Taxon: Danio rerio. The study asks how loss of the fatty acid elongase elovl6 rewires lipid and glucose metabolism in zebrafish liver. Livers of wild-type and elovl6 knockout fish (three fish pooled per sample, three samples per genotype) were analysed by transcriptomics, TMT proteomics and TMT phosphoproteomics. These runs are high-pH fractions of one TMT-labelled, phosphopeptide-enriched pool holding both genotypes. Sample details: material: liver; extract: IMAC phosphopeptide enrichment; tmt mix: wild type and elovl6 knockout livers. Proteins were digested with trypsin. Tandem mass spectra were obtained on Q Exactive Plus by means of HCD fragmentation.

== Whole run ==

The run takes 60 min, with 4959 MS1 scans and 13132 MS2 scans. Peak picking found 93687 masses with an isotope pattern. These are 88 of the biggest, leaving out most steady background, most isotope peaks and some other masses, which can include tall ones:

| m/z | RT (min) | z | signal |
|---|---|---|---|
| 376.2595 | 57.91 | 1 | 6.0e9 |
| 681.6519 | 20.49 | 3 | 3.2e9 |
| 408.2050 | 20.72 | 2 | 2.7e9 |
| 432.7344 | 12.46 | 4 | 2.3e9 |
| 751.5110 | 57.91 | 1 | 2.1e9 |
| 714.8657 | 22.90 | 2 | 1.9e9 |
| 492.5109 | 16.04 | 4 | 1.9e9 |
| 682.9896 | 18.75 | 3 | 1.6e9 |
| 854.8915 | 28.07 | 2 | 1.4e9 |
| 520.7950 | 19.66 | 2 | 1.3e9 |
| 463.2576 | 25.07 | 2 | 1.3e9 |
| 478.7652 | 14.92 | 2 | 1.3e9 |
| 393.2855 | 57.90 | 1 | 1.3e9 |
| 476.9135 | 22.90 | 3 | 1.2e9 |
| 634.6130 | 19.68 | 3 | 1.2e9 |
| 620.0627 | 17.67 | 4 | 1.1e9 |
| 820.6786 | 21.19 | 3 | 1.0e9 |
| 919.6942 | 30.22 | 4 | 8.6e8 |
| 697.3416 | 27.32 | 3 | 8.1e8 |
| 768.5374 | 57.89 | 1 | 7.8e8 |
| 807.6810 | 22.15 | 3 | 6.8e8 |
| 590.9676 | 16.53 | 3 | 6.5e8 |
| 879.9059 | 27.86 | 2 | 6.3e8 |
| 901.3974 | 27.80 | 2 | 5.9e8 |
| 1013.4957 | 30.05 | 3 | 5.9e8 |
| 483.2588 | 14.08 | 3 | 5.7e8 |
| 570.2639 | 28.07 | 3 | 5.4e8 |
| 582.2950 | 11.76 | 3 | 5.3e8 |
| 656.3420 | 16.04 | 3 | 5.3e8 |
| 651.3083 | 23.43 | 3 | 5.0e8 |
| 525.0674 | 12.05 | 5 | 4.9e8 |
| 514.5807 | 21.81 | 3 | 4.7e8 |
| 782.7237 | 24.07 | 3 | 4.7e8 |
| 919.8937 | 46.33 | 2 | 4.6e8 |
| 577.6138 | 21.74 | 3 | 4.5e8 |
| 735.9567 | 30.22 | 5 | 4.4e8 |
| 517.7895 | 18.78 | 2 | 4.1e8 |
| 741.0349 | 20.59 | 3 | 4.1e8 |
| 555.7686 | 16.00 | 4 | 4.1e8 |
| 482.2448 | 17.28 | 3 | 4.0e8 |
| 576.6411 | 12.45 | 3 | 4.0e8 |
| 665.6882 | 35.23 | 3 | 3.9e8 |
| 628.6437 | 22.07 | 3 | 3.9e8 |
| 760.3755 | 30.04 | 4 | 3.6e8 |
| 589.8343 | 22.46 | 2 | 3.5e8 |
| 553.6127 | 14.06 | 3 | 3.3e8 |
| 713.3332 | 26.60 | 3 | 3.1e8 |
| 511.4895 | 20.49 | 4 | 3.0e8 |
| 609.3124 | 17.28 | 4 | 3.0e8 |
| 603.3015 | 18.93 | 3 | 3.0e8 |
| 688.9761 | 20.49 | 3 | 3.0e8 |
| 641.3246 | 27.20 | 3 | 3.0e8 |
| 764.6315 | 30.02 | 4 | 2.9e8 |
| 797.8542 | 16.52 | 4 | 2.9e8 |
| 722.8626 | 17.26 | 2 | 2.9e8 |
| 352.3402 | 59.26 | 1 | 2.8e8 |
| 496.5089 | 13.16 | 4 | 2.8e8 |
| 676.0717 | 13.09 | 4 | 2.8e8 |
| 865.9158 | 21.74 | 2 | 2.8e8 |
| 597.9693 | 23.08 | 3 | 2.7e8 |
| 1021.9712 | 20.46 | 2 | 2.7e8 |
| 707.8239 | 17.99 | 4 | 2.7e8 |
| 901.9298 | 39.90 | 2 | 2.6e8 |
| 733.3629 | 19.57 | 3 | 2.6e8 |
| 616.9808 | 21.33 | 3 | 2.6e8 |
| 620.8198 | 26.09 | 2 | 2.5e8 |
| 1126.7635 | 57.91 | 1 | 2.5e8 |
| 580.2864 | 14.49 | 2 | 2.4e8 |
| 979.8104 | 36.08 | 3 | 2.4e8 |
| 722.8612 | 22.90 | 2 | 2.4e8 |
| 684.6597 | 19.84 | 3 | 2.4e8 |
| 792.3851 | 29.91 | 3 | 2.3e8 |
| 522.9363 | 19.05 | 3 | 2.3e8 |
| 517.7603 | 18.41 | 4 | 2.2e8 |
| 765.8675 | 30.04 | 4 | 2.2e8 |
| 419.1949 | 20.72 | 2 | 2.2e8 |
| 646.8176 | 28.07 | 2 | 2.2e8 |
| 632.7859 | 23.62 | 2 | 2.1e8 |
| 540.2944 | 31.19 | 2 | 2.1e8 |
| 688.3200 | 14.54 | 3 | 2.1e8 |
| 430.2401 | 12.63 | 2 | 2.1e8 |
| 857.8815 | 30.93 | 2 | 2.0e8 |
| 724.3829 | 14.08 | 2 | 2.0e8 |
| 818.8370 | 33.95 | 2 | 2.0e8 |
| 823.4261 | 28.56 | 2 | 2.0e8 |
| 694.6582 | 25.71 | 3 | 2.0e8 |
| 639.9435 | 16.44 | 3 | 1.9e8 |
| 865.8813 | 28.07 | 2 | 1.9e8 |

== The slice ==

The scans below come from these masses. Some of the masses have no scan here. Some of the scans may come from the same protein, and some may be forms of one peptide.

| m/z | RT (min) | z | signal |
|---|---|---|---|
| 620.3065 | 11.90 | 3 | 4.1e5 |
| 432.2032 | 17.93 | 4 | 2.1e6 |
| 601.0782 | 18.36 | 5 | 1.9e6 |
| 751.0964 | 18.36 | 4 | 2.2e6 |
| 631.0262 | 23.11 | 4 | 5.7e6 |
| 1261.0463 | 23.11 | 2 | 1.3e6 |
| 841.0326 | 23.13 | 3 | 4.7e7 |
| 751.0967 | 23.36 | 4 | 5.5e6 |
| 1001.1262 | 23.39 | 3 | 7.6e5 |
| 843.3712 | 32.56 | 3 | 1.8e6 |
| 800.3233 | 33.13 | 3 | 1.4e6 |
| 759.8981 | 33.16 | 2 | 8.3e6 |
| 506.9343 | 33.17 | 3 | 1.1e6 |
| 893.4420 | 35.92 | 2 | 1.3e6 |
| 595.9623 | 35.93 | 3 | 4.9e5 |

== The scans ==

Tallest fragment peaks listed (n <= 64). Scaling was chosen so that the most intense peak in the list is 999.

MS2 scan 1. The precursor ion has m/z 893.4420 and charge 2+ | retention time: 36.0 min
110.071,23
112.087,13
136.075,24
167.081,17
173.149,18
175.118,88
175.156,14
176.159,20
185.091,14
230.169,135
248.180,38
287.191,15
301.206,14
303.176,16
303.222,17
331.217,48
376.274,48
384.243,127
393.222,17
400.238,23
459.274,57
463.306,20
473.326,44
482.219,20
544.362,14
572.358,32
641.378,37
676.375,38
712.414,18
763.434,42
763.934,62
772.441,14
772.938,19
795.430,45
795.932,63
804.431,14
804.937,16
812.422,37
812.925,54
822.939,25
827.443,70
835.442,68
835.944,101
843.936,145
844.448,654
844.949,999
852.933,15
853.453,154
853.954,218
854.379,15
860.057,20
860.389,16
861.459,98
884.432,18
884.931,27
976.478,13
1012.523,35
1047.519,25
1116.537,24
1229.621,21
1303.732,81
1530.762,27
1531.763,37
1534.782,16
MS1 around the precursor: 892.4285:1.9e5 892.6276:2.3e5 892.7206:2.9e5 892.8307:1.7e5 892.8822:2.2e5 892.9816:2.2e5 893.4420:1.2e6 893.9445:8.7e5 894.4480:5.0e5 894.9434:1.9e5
Interpreted peaks: precursor-98(2+)+i 844.949, precursor-98(2+) 844.448, intact tag 230.169, y8 861.459, y1 175.118, b6-98 827.443, b2 459.274, b1 331.217, y6 676.375, b4-98 641.378, b8-98 1012.523, b3 572.358, precursor-17(2+) 884.931, y10 1047.519, y11-98 1116.537, y12-98 1229.621, precursor-18(2+) 884.432, b5-98 712.414, y3 393.222, a1 303.222, a3 544.362, y9 976.478, immonium R-17 112.087
Best hit: [+229.1629]-TQLS[+79.9663]ADANPSVAFR [very strong, 99%]

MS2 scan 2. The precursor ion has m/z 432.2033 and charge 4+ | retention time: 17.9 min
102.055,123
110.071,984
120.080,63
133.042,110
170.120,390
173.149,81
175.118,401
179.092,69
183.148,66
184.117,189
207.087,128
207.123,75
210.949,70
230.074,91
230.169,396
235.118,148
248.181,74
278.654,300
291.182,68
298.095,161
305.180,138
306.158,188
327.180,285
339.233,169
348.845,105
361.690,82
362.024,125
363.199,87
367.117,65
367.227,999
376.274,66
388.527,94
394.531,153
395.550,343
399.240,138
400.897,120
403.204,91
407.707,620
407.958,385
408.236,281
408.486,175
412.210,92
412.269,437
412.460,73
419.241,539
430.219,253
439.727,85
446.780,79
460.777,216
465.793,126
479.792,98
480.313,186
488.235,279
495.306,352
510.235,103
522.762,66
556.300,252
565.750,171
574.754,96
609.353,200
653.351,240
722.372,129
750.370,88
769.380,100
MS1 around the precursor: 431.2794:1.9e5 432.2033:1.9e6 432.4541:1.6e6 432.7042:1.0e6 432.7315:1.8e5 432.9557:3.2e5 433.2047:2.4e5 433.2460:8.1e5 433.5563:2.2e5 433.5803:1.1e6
Interpreted peaks: b1 367.227, immonium H 110.071, precursor-98(4+) 407.707, y3 419.241, y1 175.118, intact tag 230.169, precursor-98(4+)+i 407.958, y4(2+) 278.654, y5(2+) 327.180, b6-98(2+) 488.235, y7-98(2+) 430.219, y4 556.300, y5 653.351, b3 609.353, b1(2+) 184.117, y2 306.158, b2 480.313, a1 339.233, internal-C[+57.0215]H 298.095, internal-PH 235.118, b3(2+) 305.180, y6-98 722.372, immonium E 102.055, immonium C(cam) 133.042, y8-98(2+) 510.235, b4 769.380, y9-98(2+) 574.754, y6-98(2+) 361.690, internal-PH-28 207.123
Best hit: [+229.1629]-HLEC[+57.0215]HS[+79.9663]PHLMR [very strong, 99%]

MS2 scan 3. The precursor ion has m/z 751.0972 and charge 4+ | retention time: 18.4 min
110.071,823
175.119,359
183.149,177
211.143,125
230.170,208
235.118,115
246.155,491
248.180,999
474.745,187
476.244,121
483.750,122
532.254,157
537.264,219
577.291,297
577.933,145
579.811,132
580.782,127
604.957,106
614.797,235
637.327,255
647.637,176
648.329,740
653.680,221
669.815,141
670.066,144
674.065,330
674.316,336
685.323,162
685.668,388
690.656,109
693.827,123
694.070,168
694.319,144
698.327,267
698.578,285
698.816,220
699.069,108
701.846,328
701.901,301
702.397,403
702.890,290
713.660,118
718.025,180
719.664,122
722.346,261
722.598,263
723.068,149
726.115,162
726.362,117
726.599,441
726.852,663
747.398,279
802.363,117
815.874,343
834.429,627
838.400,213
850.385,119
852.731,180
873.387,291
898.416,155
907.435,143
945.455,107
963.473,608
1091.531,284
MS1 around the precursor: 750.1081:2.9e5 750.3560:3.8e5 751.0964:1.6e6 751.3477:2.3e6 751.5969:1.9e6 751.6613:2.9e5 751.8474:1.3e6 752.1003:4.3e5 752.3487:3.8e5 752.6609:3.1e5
Interpreted peaks: immonium H 110.071, y6 648.329, precursor-98(4+)+i 726.852, y8 834.429, y9 963.473, y2 246.155, precursor-98(4+) 726.599, y1 175.119, y15-98(2+) 815.874, y5 577.291, y16-98(2+) 873.387, y10 1091.531, y7 747.398, b10(2+) 637.327, y11(2+) 614.797, y10-18(2+) 537.264, b14-98(2+) 838.400, intact tag 230.170, b9(2+) 579.811, y4 476.244, internal-PH 235.118, y9-18 945.455
Best hit: [+229.1629]-LPHTSAGQHN[+0.9840]GS[+79.9663]FEHQESVATTEAR [strong, 90%]

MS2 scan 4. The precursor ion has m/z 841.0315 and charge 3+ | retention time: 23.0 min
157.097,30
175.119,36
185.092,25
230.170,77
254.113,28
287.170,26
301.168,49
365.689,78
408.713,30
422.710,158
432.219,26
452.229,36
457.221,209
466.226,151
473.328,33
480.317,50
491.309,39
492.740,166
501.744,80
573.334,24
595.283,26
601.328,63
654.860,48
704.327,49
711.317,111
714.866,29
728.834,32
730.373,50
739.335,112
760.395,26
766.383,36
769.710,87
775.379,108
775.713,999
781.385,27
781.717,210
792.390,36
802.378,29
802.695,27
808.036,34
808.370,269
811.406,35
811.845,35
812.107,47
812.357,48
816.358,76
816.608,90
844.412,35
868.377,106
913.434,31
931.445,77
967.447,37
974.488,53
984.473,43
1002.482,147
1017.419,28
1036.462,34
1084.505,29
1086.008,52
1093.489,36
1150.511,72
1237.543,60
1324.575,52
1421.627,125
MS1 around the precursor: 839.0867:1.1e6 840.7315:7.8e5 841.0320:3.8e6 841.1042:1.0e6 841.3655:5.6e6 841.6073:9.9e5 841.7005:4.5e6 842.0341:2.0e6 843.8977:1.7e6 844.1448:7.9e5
Interpreted peaks: precursor-98(3+) 808.370, b6-18(2+) 457.221, b7-18(2+) 492.740, b5(2+) 422.710, b6(2+) 466.226, b7 1002.482, y15-98 1421.627, y7 739.335, y15-98(2+) 711.317, y8 868.377, b7(2+) 501.744, b4(2+) 365.689, b6 931.445, intact tag 230.170, y12-98 1150.511, b3 601.328, y13-98 1237.543, a7 974.488, y14-98 1324.575, b4 730.373, b3(2+) 301.168, b7-18 984.473, y9 967.447, y1 175.119, y11-98 1093.489, b5 844.412, y10-98 1036.462, b13-98(2+) 728.834, b6-18 913.434, internal-PS-28 157.097, y5 595.283, y4 432.219, internal-PS 185.092, a3 573.334
Best hit: [+229.1629]-FSHENSAPSSGGS[+79.9663]VEGSYAGER [very strong, 98%]

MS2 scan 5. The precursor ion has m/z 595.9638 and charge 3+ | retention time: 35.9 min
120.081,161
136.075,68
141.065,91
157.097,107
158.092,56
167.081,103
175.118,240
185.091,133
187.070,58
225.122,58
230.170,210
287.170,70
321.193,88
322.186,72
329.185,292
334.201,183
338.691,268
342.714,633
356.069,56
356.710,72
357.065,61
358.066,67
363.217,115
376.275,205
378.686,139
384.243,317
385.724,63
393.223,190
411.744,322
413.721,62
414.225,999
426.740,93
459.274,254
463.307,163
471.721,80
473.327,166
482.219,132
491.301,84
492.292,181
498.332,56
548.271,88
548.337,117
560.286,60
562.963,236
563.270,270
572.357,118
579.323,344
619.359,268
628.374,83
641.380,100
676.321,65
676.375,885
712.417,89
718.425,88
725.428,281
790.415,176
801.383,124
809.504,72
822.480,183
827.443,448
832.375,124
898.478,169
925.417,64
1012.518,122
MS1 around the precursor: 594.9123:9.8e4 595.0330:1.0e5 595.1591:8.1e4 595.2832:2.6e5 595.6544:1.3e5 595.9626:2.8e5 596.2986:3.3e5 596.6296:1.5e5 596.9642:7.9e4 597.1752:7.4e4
Same neutral mass as scan 1, in a different charge state and at about the same time. The peaks in common include that scan's b2, b3, y1, y3 and y6.
Interpreted peaks: y6 676.375, b6-98 827.443, y5 579.323, y6(2+) 338.691, b2 459.274, y1 175.118, intact tag 230.170, y3 393.223, y4 492.292, y7 790.415, b7-98 898.478, immonium F 120.081, b8-98 1012.518, b3 572.357, b4-98 641.380, b5-98 712.417, y2 322.186, b6 925.417, y1-17 158.092
Best hit: [+229.1629]-TQLS[+79.9663]ADANPSVAFR [very strong, 99%]

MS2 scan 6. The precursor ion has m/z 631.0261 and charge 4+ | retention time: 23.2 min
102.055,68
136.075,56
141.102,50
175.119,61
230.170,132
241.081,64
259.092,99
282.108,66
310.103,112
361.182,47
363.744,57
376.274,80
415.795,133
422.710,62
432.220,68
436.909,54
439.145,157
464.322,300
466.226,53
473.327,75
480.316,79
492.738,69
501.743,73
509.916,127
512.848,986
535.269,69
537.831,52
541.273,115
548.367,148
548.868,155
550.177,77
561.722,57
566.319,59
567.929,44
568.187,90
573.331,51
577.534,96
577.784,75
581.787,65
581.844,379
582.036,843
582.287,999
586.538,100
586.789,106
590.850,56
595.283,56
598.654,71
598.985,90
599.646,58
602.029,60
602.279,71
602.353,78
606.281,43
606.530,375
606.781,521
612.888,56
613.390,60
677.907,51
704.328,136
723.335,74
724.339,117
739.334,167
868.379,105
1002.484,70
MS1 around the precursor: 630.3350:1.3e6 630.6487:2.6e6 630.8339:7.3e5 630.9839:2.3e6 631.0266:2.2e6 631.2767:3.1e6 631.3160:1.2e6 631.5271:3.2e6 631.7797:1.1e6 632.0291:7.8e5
Interpreted peaks: precursor-98(4+)+i 606.781, precursor-98(4+) 606.530, y7 739.334, intact tag 230.170, y8 868.379, b7(2+) 501.743, b7 1002.484, b7-18(2+) 492.738, immonium E 102.055, y4 432.220, b5(2+) 422.710, y1 175.119, immonium Y 136.075, y5 595.283, b6(2+) 466.226, a3 573.331, y3 361.182
Best hit: [+229.1629]-FSHENSAPSS[+79.9663]GGSVEGSYAGER [very weak, 30%]; [+229.1629]-FSHENSAPS[+79.9663]SGGSVEGSYAGER [very weak, 30%]; [+229.1629]-FSHENSAPSSGGS[+79.9663]VEGSYAGER [very weak, 25%]

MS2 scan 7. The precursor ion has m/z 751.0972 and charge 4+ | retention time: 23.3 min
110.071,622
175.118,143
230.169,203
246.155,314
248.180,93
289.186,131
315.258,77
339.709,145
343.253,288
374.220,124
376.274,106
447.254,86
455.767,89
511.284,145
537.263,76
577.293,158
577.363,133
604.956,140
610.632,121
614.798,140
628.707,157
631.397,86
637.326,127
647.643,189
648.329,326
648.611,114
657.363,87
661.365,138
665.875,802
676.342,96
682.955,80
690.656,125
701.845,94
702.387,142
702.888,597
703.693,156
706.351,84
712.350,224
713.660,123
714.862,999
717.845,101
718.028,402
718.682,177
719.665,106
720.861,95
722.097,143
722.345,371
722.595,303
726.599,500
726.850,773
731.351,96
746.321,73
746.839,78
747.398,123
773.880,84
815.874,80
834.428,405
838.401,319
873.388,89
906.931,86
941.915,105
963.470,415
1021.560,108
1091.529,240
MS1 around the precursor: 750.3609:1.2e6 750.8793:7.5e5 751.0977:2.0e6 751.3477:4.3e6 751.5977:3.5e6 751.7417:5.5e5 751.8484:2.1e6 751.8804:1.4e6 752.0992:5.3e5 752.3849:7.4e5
The same precursor as scan 3, but 5 min later. Recurring here: scan 3's y2, y5, y6, y7, y8, y9, y10 and y11(2+).
Interpreted peaks: precursor-98(4+)+i 726.850, immonium H 110.071, precursor-98(4+) 726.599, y9 963.470, y8 834.428, y6 648.329, b14-98(2+) 838.401, y2 246.155, b1 343.253, y10 1091.529, intact tag 230.169, y5 577.293, b8(2+) 511.284, b4(2+) 339.709, y1 175.118, y11(2+) 614.798, b3 577.363, b3(2+) 289.186, b10(2+) 637.326, b5-18(2+) 374.220, y7 747.398, b8 1021.560, y17-98(2+) 941.915, y16-98(2+) 873.388, b15-98(2+) 906.931, b7(2+) 447.254, b13-98(2+) 773.880, y15-98(2+) 815.874, precursor-17(4+) 746.839, a1 315.258, y10-18(2+) 537.263
Best hit: [+229.1629]-LPHTSAGQHN[+0.9840]GS[+79.9663]FEHQESVATTEAR [strong, 90%]

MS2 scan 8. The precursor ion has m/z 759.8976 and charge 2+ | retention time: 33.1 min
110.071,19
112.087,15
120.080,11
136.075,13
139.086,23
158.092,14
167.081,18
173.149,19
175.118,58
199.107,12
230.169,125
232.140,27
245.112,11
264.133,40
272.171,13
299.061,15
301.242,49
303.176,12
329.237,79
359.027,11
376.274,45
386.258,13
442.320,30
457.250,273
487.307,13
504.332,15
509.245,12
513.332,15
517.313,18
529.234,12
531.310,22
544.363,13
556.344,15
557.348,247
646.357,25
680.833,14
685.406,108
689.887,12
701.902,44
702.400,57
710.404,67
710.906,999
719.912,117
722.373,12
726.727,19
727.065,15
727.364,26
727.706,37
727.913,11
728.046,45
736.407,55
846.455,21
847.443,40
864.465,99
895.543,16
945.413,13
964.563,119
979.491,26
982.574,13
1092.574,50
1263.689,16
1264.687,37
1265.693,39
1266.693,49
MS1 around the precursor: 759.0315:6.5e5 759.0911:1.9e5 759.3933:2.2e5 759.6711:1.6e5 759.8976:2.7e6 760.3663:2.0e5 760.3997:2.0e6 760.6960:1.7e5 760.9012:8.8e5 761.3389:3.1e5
Interpreted peaks: precursor-98(2+) 710.906, y5 457.250, b3 557.348, intact tag 230.169, b7-98 964.563, b4 685.406, y9-98 864.465, b1 329.237, y1 175.118, y8-98 736.407, y11-98 1092.574, a1 301.242, b2 442.320, y2 232.140, y10-98 979.491, b6 895.543, immonium R-17 112.087, y1-17 158.092, y9-17 945.413, y3 303.176
Best hit: [+229.1629]-VLDQPLS[+79.9663]PGAGR [very strong, 99%]

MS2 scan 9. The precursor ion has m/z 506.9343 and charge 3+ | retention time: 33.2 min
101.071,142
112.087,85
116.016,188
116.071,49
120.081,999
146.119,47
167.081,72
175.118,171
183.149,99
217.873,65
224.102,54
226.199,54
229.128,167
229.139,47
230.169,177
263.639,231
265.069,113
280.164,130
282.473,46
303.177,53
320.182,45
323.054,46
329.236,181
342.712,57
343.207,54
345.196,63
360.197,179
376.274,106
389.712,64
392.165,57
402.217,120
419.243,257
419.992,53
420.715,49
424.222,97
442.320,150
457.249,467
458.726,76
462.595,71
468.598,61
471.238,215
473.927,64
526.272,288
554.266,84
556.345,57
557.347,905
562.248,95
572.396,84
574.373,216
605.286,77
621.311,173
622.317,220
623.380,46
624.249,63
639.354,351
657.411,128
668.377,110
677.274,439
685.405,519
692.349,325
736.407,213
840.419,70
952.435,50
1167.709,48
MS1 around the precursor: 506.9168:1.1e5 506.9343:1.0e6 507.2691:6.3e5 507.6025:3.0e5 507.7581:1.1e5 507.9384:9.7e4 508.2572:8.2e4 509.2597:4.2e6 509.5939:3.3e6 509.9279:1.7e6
The same neutral mass as scan 8, in a different charge state and at about the same time. Recurring here: that scan's b1, b2, b3, b4, y1, y3 and y5.
Interpreted peaks: b3 557.347, b4 685.405, y5 457.249, y7-98 639.354, y6-98 526.272, y6-98(2+) 263.639, y8-98 736.407, b1 329.236, y4 360.197, intact tag 230.169, y1 175.118, y5(2+) 229.128, b2 442.320, immonium Q 101.071, a4 657.411, b4-17 668.377, immonium R-17 112.087, y6 624.249, y3 303.177, y7-98(2+) 320.182
Best hit: [+229.1629]-VLDQPLS[+79.9663]PGAGR [very strong, 99%]

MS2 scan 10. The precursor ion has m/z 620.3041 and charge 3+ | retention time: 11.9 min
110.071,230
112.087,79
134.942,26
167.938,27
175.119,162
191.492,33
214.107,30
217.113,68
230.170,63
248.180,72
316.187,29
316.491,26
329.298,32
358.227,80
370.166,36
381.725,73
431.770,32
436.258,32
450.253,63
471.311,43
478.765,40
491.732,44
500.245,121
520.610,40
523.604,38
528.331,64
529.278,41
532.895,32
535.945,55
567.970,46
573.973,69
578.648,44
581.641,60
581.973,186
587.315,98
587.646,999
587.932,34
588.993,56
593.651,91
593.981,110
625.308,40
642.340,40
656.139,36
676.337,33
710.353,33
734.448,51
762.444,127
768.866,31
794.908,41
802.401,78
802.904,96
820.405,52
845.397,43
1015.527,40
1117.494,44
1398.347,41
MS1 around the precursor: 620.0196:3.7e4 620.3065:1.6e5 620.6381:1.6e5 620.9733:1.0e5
Interpreted peaks: precursor-98(3+) 587.646, immonium H 110.071, y1 175.119, b5 762.444, y8-98(2+) 500.245, b1 358.227, immonium R-17 112.087, b5(2+) 381.725, b3 528.331, intact tag 230.170, b6(2+) 450.253, a5 734.448, b2 471.311, b7(2+) 478.765, y5-98 642.340
Best hit: [+229.1629]-QIGPHHGYS[+79.9663]QNRR [moderate, 65%]

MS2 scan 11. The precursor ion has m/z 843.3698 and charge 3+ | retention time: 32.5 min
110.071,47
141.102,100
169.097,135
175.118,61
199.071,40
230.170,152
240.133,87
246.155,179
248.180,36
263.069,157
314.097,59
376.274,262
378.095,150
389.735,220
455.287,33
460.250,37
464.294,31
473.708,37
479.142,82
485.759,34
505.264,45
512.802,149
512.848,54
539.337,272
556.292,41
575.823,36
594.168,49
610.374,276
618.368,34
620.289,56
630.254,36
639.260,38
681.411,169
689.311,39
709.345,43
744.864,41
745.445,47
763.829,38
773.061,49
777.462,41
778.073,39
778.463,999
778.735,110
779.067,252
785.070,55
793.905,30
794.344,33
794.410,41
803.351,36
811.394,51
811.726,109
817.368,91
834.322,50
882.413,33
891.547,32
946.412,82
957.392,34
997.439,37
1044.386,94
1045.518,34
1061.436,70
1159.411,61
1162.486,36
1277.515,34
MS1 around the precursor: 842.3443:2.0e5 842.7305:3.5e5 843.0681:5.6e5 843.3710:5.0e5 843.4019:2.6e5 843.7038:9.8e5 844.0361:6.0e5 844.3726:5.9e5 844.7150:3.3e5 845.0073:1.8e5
Interpreted peaks: y5 778.463, y3 610.374, y2 539.337, y1 376.274, y5(2+) 389.735, y4 681.411, internal-DM[+15.9949] 263.069, intact tag 230.170, internal-DM[+15.9949]D 378.095, internal-PA 169.097, internal-PA-28 141.102, b6 1044.386, b5-98 817.368, internal-PAA 240.133, internal-DTDM[+15.9949] 479.142, b6-98 946.412, b7-98 1061.436, b7 1159.411, b3 620.289, b2 505.264, b3-64 556.292, b4-98 689.311, b8-98 1162.486, b9-98 1277.515, y6 891.547
Best hit: [+229.1629]-M[+15.9949]QDS[+79.9663]QEDTDM[+15.9949]DLPAAYK[+229.1629] [very strong, 99%]

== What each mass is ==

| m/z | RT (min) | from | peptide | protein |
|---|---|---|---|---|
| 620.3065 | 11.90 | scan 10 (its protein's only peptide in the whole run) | [+229.1629]-QIGPHHGYS[+79.9663]QNRR (uncertain) | ctif, if the peptide is right (rests on one peptide) |
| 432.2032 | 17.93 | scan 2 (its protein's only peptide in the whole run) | [+229.1629]-HLEC[+57.0215]HS[+79.9663]PHLMR | zbedx (rests on one peptide) |
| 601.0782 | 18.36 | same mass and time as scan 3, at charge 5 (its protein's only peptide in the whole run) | [+229.1629]-LPHTSAGQHN[+0.9840]GS[+79.9663]FEHQESVATTEAR | bnip2 (rests on one peptide) |
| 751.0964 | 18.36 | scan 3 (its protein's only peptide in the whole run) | [+229.1629]-LPHTSAGQHN[+0.9840]GS[+79.9663]FEHQESVATTEAR | bnip2 (rests on one peptide) |
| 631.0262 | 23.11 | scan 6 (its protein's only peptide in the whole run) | [+229.1629]-FSHENSAPSS[+79.9663]GGSVEGSYAGER (site uncertain) | pdxdc1 (rests on one peptide) |
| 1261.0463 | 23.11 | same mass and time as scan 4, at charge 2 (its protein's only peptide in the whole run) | [+229.1629]-FSHENSAPSSGGS[+79.9663]VEGSYAGER | pdxdc1 (rests on one peptide) |
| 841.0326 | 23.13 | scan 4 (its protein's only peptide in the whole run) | [+229.1629]-FSHENSAPSSGGS[+79.9663]VEGSYAGER | pdxdc1 (rests on one peptide) |
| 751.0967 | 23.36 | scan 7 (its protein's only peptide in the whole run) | [+229.1629]-LPHTSAGQHN[+0.9840]GS[+79.9663]FEHQESVATTEAR | bnip2 (rests on one peptide) |
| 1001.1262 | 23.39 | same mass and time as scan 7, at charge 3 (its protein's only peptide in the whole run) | [+229.1629]-LPHTSAGQHN[+0.9840]GS[+79.9663]FEHQESVATTEAR | bnip2 (rests on one peptide) |
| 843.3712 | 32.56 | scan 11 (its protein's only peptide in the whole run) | [+229.1629]-M[+15.9949]QDS[+79.9663]QEDTDM[+15.9949]DLPAAYK[+229.1629] | itm2ba (rests on one peptide) |
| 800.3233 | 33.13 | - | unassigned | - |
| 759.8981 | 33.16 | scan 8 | [+229.1629]-VLDQPLS[+79.9663]PGAGR | inpp5d |
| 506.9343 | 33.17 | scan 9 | [+229.1629]-VLDQPLS[+79.9663]PGAGR | inpp5d |
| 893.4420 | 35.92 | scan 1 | [+229.1629]-TQLS[+79.9663]ADANPSVAFR | inpp5d |
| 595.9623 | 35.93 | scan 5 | [+229.1629]-TQLS[+79.9663]ADANPSVAFR | inpp5d |

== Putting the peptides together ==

- Scans 1, 5, 8 and 9: 2 peptides of phosphatidylinositol-3,4,5-trisphosphate 5-phosphatase (inpp5d, A0A8M9Q0J1). These scans cover residues 232-243 and 246-259 of its 1108 residues.